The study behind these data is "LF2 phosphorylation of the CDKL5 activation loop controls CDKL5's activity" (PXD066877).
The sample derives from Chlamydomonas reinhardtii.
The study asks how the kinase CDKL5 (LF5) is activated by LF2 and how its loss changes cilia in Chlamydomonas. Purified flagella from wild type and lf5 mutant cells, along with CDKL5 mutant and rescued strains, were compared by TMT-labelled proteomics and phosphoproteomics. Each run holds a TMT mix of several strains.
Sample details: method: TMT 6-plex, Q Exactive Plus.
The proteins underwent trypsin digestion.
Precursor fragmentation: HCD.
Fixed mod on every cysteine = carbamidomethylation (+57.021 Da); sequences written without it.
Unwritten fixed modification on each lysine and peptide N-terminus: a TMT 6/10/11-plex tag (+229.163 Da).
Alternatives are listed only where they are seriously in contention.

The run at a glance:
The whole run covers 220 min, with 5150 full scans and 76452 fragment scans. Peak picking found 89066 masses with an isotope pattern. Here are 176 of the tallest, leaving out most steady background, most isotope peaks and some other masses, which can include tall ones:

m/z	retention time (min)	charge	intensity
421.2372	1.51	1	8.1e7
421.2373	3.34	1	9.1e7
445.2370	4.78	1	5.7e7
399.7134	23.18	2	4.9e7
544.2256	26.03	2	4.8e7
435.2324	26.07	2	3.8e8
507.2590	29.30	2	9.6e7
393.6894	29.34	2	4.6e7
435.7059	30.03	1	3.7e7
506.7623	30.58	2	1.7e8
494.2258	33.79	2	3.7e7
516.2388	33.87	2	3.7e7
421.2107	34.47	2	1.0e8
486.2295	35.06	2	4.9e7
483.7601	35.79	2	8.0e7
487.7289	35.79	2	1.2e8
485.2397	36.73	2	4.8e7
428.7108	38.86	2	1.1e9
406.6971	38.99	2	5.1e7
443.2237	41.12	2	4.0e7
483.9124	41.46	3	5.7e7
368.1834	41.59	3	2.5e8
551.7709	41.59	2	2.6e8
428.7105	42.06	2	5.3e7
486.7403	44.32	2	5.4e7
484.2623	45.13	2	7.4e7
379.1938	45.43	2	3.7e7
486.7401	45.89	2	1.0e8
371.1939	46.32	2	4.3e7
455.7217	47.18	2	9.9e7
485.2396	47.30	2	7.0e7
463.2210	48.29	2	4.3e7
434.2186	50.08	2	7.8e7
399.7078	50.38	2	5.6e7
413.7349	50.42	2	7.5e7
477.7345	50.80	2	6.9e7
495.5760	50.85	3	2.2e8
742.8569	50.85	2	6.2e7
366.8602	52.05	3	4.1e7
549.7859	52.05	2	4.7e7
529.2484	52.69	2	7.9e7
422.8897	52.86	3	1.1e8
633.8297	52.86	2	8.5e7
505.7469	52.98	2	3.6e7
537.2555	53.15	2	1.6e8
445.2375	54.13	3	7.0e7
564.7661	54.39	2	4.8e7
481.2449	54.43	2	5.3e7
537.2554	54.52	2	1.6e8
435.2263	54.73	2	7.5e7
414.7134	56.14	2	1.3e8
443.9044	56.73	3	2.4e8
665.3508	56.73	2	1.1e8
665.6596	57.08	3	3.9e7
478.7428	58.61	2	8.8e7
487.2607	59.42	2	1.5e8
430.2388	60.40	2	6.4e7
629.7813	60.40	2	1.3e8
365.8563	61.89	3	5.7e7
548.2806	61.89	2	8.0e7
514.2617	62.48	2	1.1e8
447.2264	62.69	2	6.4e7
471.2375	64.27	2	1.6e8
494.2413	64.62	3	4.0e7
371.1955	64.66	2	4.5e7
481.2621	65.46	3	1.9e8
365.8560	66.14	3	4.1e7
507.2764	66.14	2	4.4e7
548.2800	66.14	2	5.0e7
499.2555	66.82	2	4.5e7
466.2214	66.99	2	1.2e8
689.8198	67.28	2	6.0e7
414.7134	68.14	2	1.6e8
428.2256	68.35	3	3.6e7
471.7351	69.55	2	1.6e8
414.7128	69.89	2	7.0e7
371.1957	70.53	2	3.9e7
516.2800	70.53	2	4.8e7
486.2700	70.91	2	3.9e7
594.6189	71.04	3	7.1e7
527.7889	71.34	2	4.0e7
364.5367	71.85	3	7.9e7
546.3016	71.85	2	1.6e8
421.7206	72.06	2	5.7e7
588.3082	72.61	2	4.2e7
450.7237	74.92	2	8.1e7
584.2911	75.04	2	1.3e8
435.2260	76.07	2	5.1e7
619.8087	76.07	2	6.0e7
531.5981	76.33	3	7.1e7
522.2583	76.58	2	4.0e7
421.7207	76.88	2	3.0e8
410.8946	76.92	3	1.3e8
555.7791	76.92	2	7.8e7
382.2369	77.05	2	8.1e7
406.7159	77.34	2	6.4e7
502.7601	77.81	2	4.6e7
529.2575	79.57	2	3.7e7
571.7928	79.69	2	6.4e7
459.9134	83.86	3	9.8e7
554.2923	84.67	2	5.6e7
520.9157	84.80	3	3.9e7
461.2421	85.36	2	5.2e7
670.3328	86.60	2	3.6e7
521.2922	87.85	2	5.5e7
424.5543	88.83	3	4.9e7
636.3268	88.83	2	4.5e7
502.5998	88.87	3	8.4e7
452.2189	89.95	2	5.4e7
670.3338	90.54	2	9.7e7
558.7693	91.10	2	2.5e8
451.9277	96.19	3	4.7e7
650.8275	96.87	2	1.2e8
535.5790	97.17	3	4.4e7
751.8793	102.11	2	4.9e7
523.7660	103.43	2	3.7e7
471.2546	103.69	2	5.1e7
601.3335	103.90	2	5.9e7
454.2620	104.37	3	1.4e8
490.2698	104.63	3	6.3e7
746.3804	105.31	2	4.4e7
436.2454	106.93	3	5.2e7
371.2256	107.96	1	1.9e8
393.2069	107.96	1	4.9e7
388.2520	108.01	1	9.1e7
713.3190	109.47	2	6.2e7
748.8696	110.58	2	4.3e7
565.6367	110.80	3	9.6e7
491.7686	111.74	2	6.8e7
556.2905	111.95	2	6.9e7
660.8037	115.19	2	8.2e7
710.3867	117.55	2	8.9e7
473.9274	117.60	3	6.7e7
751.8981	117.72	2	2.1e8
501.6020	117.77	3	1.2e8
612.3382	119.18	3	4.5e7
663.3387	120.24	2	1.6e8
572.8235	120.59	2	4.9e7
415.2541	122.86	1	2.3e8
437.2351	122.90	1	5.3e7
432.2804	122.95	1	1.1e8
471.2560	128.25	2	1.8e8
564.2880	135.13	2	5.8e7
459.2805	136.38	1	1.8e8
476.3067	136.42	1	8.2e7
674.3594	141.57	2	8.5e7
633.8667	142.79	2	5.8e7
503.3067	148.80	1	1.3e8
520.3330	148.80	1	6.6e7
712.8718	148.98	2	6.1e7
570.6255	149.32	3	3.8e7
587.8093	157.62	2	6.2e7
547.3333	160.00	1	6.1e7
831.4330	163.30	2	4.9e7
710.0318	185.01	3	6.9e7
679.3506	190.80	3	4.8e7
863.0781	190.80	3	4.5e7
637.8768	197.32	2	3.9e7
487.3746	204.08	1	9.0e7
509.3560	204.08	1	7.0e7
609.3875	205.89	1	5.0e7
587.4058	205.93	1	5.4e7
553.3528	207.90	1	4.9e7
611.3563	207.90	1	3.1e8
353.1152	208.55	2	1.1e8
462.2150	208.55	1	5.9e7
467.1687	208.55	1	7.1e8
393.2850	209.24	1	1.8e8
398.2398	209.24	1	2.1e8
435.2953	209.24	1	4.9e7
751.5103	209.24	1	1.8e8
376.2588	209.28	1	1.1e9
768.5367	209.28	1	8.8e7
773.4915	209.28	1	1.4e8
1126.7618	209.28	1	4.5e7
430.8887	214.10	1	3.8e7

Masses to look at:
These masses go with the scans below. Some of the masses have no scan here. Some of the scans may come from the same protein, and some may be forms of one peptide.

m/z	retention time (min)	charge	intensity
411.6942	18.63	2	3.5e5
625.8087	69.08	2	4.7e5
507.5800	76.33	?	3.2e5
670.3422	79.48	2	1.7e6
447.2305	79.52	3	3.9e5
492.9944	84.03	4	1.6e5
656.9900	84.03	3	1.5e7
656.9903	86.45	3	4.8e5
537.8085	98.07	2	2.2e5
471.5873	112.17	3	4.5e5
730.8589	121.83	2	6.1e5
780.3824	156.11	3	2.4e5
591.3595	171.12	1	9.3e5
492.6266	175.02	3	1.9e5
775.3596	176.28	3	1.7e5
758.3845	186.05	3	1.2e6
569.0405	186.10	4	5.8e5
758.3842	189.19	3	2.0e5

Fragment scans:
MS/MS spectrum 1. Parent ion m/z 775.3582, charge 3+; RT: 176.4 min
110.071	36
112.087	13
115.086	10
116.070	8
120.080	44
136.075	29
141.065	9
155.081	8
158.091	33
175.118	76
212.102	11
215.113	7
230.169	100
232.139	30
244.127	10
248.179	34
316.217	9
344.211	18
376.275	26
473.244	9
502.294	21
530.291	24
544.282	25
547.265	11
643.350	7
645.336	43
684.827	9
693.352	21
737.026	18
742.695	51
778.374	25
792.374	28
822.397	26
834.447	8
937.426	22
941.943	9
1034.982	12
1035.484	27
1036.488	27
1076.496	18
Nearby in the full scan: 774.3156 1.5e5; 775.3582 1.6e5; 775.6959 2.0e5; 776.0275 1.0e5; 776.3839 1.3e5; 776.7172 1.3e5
Fragment matches: 175.118 is y1, 232.139 is y2, 344.211 is b1, 530.291 is b2, 693.352 is b3, 822.397 is b4, 937.426 is b5, 547.265 is b6++, 684.827 is b8++, 792.374 is b10++, 158.091 is y1-NH3, 215.113 is y2-NH3, 473.244 is y5-H3PO4, 544.282 is y6-H3PO4, 643.350 is y7-H3PO4, 645.336 is y12-H3PO4++, 941.943 is y16-H3PO4++, 1076.496 is b6-NH3, 316.217 is a1, 502.294 is a2, 742.695 is parent-H3PO4+++, 112.087 is imm. R-NH3, 120.080 is imm. F, 136.075 is imm. Y, 230.169 is tag ion
Candidates:
  NWYEDRFQSQVAS(ph)ATGR: 0.85
  NWYEDRFQSQVASAT(ph)GR: 0.15
Positional isomers that this scan does not fully resolve.

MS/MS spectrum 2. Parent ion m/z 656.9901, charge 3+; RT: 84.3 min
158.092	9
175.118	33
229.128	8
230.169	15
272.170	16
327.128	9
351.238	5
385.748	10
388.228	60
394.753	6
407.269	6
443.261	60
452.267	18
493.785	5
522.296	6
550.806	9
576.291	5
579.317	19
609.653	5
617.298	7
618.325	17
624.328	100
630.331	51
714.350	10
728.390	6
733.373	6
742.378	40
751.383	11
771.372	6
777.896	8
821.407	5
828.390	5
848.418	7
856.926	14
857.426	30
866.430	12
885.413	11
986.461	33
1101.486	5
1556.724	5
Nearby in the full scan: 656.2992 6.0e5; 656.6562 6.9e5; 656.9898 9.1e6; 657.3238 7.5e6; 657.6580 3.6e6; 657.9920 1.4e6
Fragment matches: 175.118 is y1, 388.228 is y4, 617.298 is y7, 714.350 is y8, 771.372 is y9, 828.390 is y10, 885.413 is y11, 986.461 is y12, 1101.486 is y13, 351.238 is b3++, 158.092 is y1-NH3, 229.128 is y2-NH3, 385.748 is b4-H3PO4++, 443.261 is b5-H3PO4++, 493.785 is b6-H3PO4++, 522.296 is b7-H3PO4++, 550.806 is b8-H3PO4++, 579.317 is b9-H3PO4++, 742.378 is b13-H3PO4++, 777.896 is b14-H3PO4++, 624.328 is parent-H3PO4+++, 327.128 is internal PGGD, 230.169 is tag ion
Candidates:
  GKGS(ph)DTGGGPGGDAAAR: 0.99

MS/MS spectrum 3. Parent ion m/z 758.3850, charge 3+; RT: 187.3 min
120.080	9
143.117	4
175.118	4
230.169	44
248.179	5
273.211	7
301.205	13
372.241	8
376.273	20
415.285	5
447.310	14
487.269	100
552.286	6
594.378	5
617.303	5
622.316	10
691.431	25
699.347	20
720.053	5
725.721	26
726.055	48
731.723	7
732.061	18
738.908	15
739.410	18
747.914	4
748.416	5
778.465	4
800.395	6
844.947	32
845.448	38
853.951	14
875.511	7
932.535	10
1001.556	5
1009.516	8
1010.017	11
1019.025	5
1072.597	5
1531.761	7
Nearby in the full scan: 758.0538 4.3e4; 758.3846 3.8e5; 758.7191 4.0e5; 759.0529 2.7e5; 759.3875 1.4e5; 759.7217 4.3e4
Fragment matches: 376.273 is y1, 447.310 is y2, 594.378 is y3, 691.431 is y4, 778.465 is y5, 875.511 is y6, 932.535 is y7, 301.205 is b1, 372.241 is b2, 487.269 is b3, 699.347 is b5, 800.395 is b6, 552.286 is b8++, 1001.556 is y8-H3PO4, 1072.597 is y9-H3PO4, 738.908 is y12-H3PO4++, 844.947 is y14-H3PO4++, 622.316 is b10-H3PO4++, 273.211 is a1, 725.721 is parent-H3PO4+++, 617.303 is internal PDTFR, 120.080 is imm. F, 230.169 is tag ion, 726.055 is parent-H3PO4+++ isotope, 739.410 is y12-H3PO4++ isotope, 845.448 is y14-H3PO4++ isotope
Candidates:
  AADPDTFRAS(ph)GPSPFAK: 0.99

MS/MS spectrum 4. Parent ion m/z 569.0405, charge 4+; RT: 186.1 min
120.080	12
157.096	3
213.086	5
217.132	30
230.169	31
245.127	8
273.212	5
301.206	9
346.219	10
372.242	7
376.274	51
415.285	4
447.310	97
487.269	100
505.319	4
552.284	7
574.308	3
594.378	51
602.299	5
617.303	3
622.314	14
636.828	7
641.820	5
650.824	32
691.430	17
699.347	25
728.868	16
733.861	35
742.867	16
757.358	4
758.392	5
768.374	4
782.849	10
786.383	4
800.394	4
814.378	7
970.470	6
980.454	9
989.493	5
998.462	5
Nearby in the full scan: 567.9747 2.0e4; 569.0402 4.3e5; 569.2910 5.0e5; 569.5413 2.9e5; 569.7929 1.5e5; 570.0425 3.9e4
The same neutral mass as scan 3, at another charge. The peaks in common include that scan's b3, b5, b6, b8++, y1, y2, y3 and y4.
Fragment matches: 376.274 is y1, 447.310 is y2, 594.378 is y3, 691.430 is y4, 346.219 is y4++, 301.206 is b1, 372.242 is b2, 487.269 is b3, 699.347 is b5, 800.394 is b6, 552.284 is b8++, 622.314 is b10-H3PO4++, 650.824 is b11-H3PO4++, 742.867 is b13-H3PO4++, 782.849 is b13-H2O++, 273.212 is a1, 213.086 is internal DP, 217.132 is internal PF-CO, 245.127 is internal PF, 617.303 is internal PDTFR, 120.080 is imm. F, 230.169 is tag ion
Candidates:
  AADPDTFRAS(ph)GPSPFAK: 0.98

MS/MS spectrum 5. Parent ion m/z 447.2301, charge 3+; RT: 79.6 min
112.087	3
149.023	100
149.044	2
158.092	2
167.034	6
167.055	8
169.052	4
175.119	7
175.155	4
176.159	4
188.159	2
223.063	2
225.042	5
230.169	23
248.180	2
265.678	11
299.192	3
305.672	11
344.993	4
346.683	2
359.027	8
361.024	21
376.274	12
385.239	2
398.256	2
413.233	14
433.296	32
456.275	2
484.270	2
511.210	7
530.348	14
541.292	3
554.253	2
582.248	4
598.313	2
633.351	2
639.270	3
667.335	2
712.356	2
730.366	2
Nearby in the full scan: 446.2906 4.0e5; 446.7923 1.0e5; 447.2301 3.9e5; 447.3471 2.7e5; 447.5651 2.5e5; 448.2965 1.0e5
Fragment matches: 376.274 is y1, 433.296 is y2, 530.348 is y3, 265.678 is y3++, 511.210 is b2, 582.248 is b3, 639.270 is b4, 413.233 is b2-H3PO4, 484.270 is b3-H3PO4, 541.292 is b4-H3PO4, 598.313 is b5-H3PO4, 712.356 is b6-H3PO4, 554.253 is a3, 230.169 is tag ion
Candidates:
  S(ph)NAGGNPGK: 0.99

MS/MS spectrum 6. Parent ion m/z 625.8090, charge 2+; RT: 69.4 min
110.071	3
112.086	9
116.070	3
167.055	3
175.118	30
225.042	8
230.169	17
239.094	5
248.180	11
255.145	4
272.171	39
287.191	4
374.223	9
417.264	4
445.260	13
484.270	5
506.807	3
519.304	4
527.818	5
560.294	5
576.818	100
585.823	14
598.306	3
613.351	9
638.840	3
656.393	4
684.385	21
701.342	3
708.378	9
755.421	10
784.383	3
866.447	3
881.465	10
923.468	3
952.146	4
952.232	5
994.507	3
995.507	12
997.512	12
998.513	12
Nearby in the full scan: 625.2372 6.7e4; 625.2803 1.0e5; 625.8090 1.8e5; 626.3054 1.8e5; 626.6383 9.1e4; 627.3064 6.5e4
Fragment matches: 175.118 is y1, 272.171 is y2, 287.191 is b1, 374.223 is b2, 445.260 is b3, 613.351 is b5, 684.385 is b6, 755.421 is b7, 255.145 is y2-NH3, 708.378 is y8-H3PO4, 866.447 is y10-H3PO4, 881.465 is b9-H3PO4, 417.264 is a3, 656.393 is a6, 576.818 is parent-H3PO4++, 112.086 is imm. R-NH3, 230.169 is tag ion
Candidates:
  GSAPAAAGS(ph)PR: 0.99

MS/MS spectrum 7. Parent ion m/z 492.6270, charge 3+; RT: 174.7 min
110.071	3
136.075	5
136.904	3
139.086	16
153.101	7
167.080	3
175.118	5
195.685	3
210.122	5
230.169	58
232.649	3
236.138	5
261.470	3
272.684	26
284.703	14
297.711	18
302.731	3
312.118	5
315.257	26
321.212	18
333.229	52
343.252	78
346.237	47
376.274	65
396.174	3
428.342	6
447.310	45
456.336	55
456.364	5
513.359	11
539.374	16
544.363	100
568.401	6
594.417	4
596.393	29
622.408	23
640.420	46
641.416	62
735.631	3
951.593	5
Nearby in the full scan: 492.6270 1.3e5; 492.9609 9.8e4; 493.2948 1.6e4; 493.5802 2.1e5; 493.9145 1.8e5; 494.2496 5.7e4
Fragment matches: 376.274 is y1, 447.310 is y2, 544.363 is y3, 272.684 is y3++, 641.416 is y4, 321.212 is y4++, 343.252 is b1, 456.336 is b2, 539.374 is b3-H2O, 640.420 is b4-H3PO4, 315.257 is a1, 428.342 is a2, 230.169 is tag ion
Candidates:
  LLTT(ph)PPPAK: 0.50
  LLT(ph)TPPPAK: 0.50
Positional isomers that this scan does not fully resolve.

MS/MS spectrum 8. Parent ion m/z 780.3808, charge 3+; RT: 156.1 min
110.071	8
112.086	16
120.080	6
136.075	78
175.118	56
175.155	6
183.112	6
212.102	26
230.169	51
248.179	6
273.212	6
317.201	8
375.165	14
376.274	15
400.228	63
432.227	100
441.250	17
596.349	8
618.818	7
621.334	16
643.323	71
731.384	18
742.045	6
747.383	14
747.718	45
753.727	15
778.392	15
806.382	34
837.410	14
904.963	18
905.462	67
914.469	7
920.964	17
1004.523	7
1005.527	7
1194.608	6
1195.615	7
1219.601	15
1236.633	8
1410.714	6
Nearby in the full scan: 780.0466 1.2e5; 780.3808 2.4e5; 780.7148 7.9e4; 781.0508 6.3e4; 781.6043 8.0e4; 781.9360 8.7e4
Fragment matches: 175.118 is y1, 400.228 is y3, 317.201 is b1, 432.227 is b2, 643.323 is b4, 806.382 is b5, 1004.523 is b7, 596.349 is y5-H3PO4, 441.250 is y7-H3PO4++, 1236.633 is y10-H3PO4, 618.818 is y10-H3PO4++, 904.963 is y15-H3PO4++, 920.964 is b14-H3PO4++, 778.392 is a5, 747.383 is parent-H3PO4+++, 212.102 is internal PN, 375.165 is internal PNY, 112.086 is imm. R-NH3, 136.075 is imm. Y, 230.169 is tag ion, 747.718 is parent-H3PO4+++ isotope, 905.462 is y15-H3PO4++ isotope, 1005.527 is b7 isotope
Candidates:
  SDPNYVVPEEERLT(ph)PQR as its M+1 isotope: 0.99

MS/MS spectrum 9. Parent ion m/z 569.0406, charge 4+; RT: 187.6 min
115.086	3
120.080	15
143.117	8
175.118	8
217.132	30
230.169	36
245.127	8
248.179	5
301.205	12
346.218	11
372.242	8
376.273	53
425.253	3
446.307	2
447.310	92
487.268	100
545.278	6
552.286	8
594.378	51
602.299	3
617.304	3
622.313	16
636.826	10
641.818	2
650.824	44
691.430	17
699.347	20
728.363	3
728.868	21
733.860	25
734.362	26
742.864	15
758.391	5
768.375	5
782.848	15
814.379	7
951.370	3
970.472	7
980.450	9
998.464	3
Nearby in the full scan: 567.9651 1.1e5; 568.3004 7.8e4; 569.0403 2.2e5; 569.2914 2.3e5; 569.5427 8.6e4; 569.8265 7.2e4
Same neutral mass as scan 3, in a different charge state and at about the same time. Shared peaks include scan 3's b2, b3, b5, b8++, y1, y2, y3 and y4.
Fragment matches: 376.273 is y1, 447.310 is y2, 594.378 is y3, 691.430 is y4, 346.218 is y4++, 301.205 is b1, 372.242 is b2, 487.268 is b3, 699.347 is b5, 552.286 is b8++, 728.363 is y11-H2O++, 622.313 is b10-H3PO4++, 650.824 is b11-H3PO4++, 742.864 is b13-H3PO4++, 782.848 is b13-H2O++, 217.132 is internal PF-CO, 245.127 is internal PF, 617.304 is internal PDTFR, 120.080 is imm. F, 230.169 is tag ion
Candidates:
  AADPDTFRAS(ph)GPSPFAK: 0.95

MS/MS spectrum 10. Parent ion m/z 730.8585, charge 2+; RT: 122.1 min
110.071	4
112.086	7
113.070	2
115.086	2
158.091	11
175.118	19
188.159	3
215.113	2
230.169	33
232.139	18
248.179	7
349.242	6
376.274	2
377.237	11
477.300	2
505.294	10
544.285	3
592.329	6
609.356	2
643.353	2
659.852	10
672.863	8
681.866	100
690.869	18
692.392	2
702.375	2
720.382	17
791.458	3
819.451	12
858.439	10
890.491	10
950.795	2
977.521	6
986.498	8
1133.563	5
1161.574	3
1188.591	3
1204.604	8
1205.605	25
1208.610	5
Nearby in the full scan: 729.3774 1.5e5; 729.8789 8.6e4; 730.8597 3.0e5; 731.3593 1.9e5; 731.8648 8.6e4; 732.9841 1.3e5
Fragment matches: 175.118 is y1, 232.139 is y2, 377.237 is b1, 505.294 is b2, 592.329 is b3, 720.382 is b4, 819.451 is b5, 890.491 is b6, 977.521 is b7, 158.091 is y1-NH3, 215.113 is y2-NH3, 544.285 is y6-H3PO4, 643.353 is y7-H3PO4, 858.439 is y9-H3PO4, 986.498 is y10-H3PO4, 702.375 is b4-H2O, 349.242 is a1, 477.300 is a2, 692.392 is a4, 791.458 is a5, 681.866 is parent-H3PO4++, 112.086 is imm. R-NH3, 230.169 is tag ion
Candidates:
  FQSQVASAT(ph)GR: 0.65
  FQSQVAS(ph)ATGR: 0.35
Positional isomers that this scan does not fully resolve.

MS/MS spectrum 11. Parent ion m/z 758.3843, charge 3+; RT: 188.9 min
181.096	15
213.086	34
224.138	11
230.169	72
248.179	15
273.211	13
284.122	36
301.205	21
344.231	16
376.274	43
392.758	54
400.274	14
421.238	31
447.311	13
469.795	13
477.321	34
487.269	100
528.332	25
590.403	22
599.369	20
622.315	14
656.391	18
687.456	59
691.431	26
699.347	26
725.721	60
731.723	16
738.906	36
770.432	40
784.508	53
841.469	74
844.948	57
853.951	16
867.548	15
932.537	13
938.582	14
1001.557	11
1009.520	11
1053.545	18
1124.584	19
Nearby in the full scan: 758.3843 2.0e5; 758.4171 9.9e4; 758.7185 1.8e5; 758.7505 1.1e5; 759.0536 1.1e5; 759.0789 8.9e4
Same neutral mass as scan 4, at another charge, but 3 min later. Recurring here: that scan's b1, b3, b5, y1, y2 and y4.
Fragment matches: 376.274 is y1, 447.311 is y2, 691.431 is y4, 932.537 is y7, 301.205 is b1, 487.269 is b3, 699.347 is b5, 1001.557 is y8-H3PO4, 738.906 is y12-H3PO4++, 844.948 is y14-H3PO4++, 622.315 is b10-H3PO4++, 273.211 is a1, 725.721 is parent-H3PO4+++, 284.122 is internal ADP, 230.169 is tag ion
Candidates:
  AADPDTFRAS(ph)GPSPFAK: 0.65
  AADPDT(ph)FRASGPSPFAK: 0.30
Positional isomers that this scan does not fully resolve.

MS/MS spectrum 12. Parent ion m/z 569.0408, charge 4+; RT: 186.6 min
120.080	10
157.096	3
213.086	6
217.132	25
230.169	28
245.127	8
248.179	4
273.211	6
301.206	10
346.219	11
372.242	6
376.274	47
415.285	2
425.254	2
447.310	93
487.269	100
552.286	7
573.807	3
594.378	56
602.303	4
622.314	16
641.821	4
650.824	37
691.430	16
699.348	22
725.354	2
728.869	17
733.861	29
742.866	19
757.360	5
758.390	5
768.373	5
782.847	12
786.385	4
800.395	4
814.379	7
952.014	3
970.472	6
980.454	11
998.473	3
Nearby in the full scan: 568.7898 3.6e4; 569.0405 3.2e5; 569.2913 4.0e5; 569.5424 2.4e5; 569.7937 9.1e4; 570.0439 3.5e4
Same precursor as scan 9. Recurring here: scan 9's b3, b5, b8++, y1, y2, y3, y4 and y4++.
Fragment matches: 376.274 is y1, 447.310 is y2, 594.378 is y3, 691.430 is y4, 346.219 is y4++, 301.206 is b1, 372.242 is b2, 487.269 is b3, 699.348 is b5, 800.395 is b6, 552.286 is b8++, 622.314 is b10-H3PO4++, 650.824 is b11-H3PO4++, 742.866 is b13-H3PO4++, 782.847 is b13-H2O++, 273.211 is a1, 213.086 is internal DP, 217.132 is internal PF-CO, 245.127 is internal PF, 120.080 is imm. F, 230.169 is tag ion
Candidates:
  AADPDTFRAS(ph)GPSPFAK: 0.98

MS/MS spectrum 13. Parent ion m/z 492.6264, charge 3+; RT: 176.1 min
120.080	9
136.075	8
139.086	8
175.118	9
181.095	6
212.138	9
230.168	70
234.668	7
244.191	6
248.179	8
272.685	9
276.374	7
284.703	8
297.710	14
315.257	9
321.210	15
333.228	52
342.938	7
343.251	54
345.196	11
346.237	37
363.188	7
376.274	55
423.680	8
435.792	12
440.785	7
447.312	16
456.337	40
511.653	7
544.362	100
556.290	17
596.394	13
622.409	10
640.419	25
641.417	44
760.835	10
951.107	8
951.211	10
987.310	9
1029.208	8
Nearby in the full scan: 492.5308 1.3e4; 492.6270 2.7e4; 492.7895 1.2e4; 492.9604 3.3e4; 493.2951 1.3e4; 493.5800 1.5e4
Fragment matches: 376.274 is y1, 447.312 is y2, 544.362 is y3, 272.685 is y3++, 641.417 is y4, 321.210 is y4++, 343.251 is b1, 456.337 is b2, 640.419 is b4-H3PO4, 315.257 is a1, 230.168 is tag ion
Candidates:
  LLTT(ph)PPPAK: 0.85
  LLT(ph)TPPPAK: 0.10
Positional isomers that this scan does not fully resolve.

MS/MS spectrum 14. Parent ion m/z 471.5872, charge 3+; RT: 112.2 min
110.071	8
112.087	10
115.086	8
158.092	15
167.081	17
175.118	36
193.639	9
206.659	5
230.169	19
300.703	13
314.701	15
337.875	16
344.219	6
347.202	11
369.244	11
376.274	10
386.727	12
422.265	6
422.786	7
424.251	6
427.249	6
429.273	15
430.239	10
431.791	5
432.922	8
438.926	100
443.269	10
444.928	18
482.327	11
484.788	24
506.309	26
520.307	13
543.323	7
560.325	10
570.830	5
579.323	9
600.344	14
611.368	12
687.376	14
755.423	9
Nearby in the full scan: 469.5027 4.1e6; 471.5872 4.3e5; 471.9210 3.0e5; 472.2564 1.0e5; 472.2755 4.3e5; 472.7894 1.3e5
Fragment matches: 175.118 is y1, 347.202 is y3, 193.639 is b1++, 314.701 is b3++, 386.727 is b5++, 443.269 is b6++, 158.092 is y1-NH3, 430.239 is y4-H3PO4, 543.323 is y5-H3PO4, 600.344 is y6-H3PO4, 687.376 is y7-H3PO4, 482.327 is b2-NH3, 611.368 is b3-NH3, 755.423 is b5-NH3, 484.788 is b7-H3PO4++, 520.307 is b8-H3PO4++, 570.830 is b9-H3PO4++, 438.926 is parent-H3PO4+++, 112.087 is imm. R-NH3, 230.169 is tag ion
Candidates:
  RLESGLT(ph)ATR: 0.98

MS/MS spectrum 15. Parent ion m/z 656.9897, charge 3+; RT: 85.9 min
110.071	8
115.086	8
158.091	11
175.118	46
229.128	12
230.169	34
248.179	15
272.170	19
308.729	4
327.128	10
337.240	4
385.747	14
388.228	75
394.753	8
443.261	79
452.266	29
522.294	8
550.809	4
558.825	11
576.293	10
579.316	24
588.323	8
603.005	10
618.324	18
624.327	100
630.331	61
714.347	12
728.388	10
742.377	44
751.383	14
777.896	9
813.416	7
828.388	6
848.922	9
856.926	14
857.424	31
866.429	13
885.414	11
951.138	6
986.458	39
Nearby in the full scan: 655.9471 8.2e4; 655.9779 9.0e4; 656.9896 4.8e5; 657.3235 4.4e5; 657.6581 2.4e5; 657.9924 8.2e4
Same precursor as scan 2, but 2 min later. Shared peaks include scan 2's y1, y4, y8, y10, y11 and y12.
Fragment matches: 175.118 is y1, 388.228 is y4, 714.347 is y8, 828.388 is y10, 885.414 is y11, 986.458 is y12, 158.091 is y1-NH3, 229.128 is y2-NH3, 385.747 is b4-H3PO4++, 443.261 is b5-H3PO4++, 522.294 is b7-H3PO4++, 550.809 is b8-H3PO4++, 579.316 is b9-H3PO4++, 742.377 is b13-H3PO4++, 777.896 is b14-H3PO4++, 813.416 is b15-H3PO4++, 624.327 is parent-H3PO4+++, 327.128 is internal PGGD, 230.169 is tag ion
Candidates:
  GKGS(ph)DTGGGPGGDAAAR: 0.95

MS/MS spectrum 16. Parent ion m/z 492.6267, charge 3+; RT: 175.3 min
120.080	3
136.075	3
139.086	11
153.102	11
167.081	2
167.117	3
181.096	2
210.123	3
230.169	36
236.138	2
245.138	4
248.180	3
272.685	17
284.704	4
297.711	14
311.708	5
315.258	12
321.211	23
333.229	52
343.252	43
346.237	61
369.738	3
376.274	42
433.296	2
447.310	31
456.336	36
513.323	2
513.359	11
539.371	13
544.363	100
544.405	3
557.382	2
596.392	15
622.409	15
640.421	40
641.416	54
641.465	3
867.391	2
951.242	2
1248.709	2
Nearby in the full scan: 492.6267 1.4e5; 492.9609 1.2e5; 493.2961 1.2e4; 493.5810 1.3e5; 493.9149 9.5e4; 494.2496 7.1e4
Same precursor as scan 13. Shared peaks include that scan's b1, b2, y1, y2, y3, y3++, y4 and y4++.
Fragment matches: 376.274 is y1, 447.310 is y2, 544.363 is y3, 272.685 is y3++, 641.416 is y4, 321.211 is y4++, 369.738 is y5++, 343.252 is b1, 456.336 is b2, 557.382 is b3, 539.371 is b3-H2O, 640.421 is b4-H3PO4, 315.258 is a1, 230.169 is tag ion
Candidates:
  LLTT(ph)PPPAK: 0.95

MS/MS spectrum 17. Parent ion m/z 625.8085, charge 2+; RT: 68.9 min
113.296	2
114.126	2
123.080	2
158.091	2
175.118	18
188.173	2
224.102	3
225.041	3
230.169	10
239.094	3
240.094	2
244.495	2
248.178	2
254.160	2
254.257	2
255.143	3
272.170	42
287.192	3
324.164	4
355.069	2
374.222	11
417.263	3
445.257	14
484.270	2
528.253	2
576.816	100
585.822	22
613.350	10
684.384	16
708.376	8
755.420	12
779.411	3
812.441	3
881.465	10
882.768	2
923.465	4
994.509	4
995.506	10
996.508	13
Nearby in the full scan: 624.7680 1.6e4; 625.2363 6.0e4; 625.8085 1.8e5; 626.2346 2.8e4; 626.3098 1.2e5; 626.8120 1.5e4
Same precursor as scan 6. Shared peaks include scan 6's b1, b2, b3, b5, b6, b7, y1 and y2.
Fragment matches: 175.118 is y1, 272.170 is y2, 287.192 is b1, 374.222 is b2, 445.257 is b3, 613.350 is b5, 684.384 is b6, 755.420 is b7, 812.441 is b8, 158.091 is y1-NH3, 254.160 is y2-H2O, 255.143 is y2-NH3, 708.376 is y8-H3PO4, 779.411 is y9-H3PO4, 881.465 is b9-H3PO4, 417.263 is a3, 576.816 is parent-H3PO4++, 230.169 is tag ion
Candidates:
  GSAPAAAGS(ph)PR: 0.99

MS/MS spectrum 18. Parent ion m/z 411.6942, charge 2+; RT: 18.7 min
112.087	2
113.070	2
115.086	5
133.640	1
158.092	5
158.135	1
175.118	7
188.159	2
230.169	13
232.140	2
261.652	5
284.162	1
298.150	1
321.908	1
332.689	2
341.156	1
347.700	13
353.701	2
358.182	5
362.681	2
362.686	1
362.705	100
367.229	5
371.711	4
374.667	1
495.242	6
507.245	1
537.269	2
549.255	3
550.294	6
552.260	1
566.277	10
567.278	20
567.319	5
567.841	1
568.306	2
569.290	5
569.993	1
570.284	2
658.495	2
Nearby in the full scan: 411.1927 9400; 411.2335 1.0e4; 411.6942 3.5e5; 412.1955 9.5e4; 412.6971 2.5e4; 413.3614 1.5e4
Fragment matches: no assignments
Candidates: unknown

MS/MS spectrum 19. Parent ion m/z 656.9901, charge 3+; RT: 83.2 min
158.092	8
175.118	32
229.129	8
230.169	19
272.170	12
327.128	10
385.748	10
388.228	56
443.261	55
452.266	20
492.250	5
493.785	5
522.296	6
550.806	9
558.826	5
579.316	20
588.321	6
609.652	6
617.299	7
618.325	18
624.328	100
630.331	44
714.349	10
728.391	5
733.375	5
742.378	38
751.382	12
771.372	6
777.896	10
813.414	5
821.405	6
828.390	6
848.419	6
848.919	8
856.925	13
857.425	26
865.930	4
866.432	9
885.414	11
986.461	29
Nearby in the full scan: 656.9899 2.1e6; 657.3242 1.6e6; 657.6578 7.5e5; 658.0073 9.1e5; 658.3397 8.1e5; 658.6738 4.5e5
The same precursor as scan 2. Shared peaks include scan 2's y1, y4, y7, y8, y9, y10, y11 and y12.
Fragment matches: 175.118 is y1, 388.228 is y4, 617.299 is y7, 714.349 is y8, 771.372 is y9, 828.390 is y10, 885.414 is y11, 986.461 is y12, 492.250 is b5++, 158.092 is y1-NH3, 229.129 is y2-NH3, 385.748 is b4-H3PO4++, 443.261 is b5-H3PO4++, 493.785 is b6-H3PO4++, 522.296 is b7-H3PO4++, 550.806 is b8-H3PO4++, 579.316 is b9-H3PO4++, 742.378 is b13-H3PO4++, 777.896 is b14-H3PO4++, 813.414 is b15-H3PO4++, 624.328 is parent-H3PO4+++, 327.128 is internal PGGD, 230.169 is tag ion
Candidates:
  GKGS(ph)DTGGGPGGDAAAR: 0.99

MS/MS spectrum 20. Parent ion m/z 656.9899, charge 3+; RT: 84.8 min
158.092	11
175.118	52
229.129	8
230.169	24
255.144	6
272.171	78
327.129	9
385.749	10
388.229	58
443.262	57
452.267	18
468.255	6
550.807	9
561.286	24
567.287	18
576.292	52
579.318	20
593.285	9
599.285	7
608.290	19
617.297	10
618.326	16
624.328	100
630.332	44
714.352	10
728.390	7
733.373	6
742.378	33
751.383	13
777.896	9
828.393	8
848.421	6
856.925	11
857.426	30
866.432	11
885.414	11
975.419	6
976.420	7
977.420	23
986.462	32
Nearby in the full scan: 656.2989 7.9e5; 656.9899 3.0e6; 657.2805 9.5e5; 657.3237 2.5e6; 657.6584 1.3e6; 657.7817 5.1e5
The same precursor as scan 2. Shared peaks include that scan's y1, y4, y7, y8, y10, y11 and y12.
Fragment matches: 175.118 is y1, 388.229 is y4, 617.297 is y7, 714.352 is y8, 828.393 is y10, 885.414 is y11, 986.462 is y12, 158.092 is y1-NH3, 229.129 is y2-NH3, 599.285 is y7-H2O, 385.749 is b4-H3PO4++, 443.262 is b5-H3PO4++, 550.807 is b8-H3PO4++, 579.318 is b9-H3PO4++, 742.378 is b13-H3PO4++, 777.896 is b14-H3PO4++, 624.328 is parent-H3PO4+++, 327.129 is internal PGGD, 230.169 is tag ion
Candidates:
  GKGS(ph)DTGGGPGGDAAAR: 0.99

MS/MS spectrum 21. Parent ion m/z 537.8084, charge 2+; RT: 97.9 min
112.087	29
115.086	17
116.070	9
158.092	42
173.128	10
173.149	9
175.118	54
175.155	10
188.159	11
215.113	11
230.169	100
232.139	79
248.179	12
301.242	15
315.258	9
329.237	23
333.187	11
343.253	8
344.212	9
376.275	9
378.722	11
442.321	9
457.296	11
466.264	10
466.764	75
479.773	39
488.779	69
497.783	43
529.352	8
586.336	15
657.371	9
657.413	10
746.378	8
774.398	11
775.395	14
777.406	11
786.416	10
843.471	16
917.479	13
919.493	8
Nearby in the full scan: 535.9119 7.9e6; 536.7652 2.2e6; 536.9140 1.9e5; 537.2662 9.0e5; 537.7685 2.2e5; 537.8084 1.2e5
Fragment matches: 175.118 is y1, 232.139 is y2, 746.378 is y8, 329.237 is b1, 442.321 is b2, 529.352 is b3, 657.413 is b5, 843.471 is b7, 158.092 is y1-NH3, 215.113 is y2-NH3, 301.242 is a1, 112.087 is imm. R-NH3, 230.169 is tag ion
Candidates:
  VLSAGADGR: 0.99

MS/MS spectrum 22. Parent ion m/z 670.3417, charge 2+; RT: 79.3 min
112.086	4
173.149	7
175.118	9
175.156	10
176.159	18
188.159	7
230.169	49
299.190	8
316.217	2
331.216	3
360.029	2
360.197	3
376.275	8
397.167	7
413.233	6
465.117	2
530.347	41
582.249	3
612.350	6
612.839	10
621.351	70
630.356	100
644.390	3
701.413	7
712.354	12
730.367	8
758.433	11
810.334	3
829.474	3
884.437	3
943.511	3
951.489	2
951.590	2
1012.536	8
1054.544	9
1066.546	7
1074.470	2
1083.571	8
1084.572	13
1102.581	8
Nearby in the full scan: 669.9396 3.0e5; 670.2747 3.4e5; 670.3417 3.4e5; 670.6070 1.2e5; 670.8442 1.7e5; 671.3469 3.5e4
Same neutral mass as scan 5, at another charge and at about the same time. Recurring here: scan 5's b3, y1 and y3.
Fragment matches: 376.275 is y1, 530.347 is y3, 644.390 is y4, 701.413 is y5, 758.433 is y6, 829.474 is y7, 943.511 is y8, 397.167 is b1, 582.249 is b3, 810.334 is b6, 413.233 is b2-H3PO4, 712.354 is b6-H3PO4, 621.351 is parent-H3PO4++, 230.169 is tag ion
Candidates:
  S(ph)NAGGNPGK: 0.99

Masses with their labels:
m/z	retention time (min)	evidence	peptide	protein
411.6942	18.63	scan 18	unknown	-
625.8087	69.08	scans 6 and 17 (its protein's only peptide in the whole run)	GSAPAAAGS(ph)PR	Uncharacterized protein (A0A2K3DMI6) (rests on one peptide)
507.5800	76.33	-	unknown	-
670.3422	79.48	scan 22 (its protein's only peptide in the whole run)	S(ph)NAGGNPGK	Nudix hydrolase domain-containing protein (A0A2K3D649) (rests on one peptide)
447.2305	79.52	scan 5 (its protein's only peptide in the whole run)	S(ph)NAGGNPGK	Nudix hydrolase domain-containing protein (A0A2K3D649) (rests on one peptide)
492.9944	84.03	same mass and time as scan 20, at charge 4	GKGS(ph)DTGGGPGGDAAAR	CFAP44
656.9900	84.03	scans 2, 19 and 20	GKGS(ph)DTGGGPGGDAAAR	CFAP44
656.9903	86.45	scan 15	GKGS(ph)DTGGGPGGDAAAR	CFAP44
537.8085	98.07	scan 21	VLSAGADGR	CFAP44
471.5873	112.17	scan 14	RLESGLT(ph)ATR	CFAP44
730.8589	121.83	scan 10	FQSQVASAT(ph)GR (site uncertain)	Uncharacterized protein (A8HSW0)
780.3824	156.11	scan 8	SDPNYVVPEEERLT(ph)PQR as its M+1 isotope	CFAP44
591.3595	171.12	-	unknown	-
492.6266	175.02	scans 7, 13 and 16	LLTT(ph)PPPAK	Uncharacterized protein (A8HSW0)
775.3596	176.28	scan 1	NWYEDRFQSQVAS(ph)ATGR (site uncertain)	Uncharacterized protein (A8HSW0)
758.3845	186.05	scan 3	AADPDTFRAS(ph)GPSPFAK	Uncharacterized protein (A8HSW0)
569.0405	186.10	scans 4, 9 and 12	AADPDTFRAS(ph)GPSPFAK	Uncharacterized protein (A8HSW0)
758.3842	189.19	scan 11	AADPDTFRAS(ph)GPSPFAK (site uncertain)	Uncharacterized protein (A8HSW0)

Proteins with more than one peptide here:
- Scans 1, 3, 4, 7, 9, 10, 11, 12, 13 and 16: 4 peptides of Uncharacterized protein (CHLRE_13g573500v5, A8HSW0). These scans cover residues 25-41, 76-84 and 146-162 of its 235 residues.
- Scans 2, 8, 14, 15, 19, 20 and 21: 4 peptides of Cilia- and flagella-associated protein 44 (CFAP44, A8J1V4). These scans cover residues 272-280, 989-1005, 1076-1092 and 1704-1713 of its 1764 residues.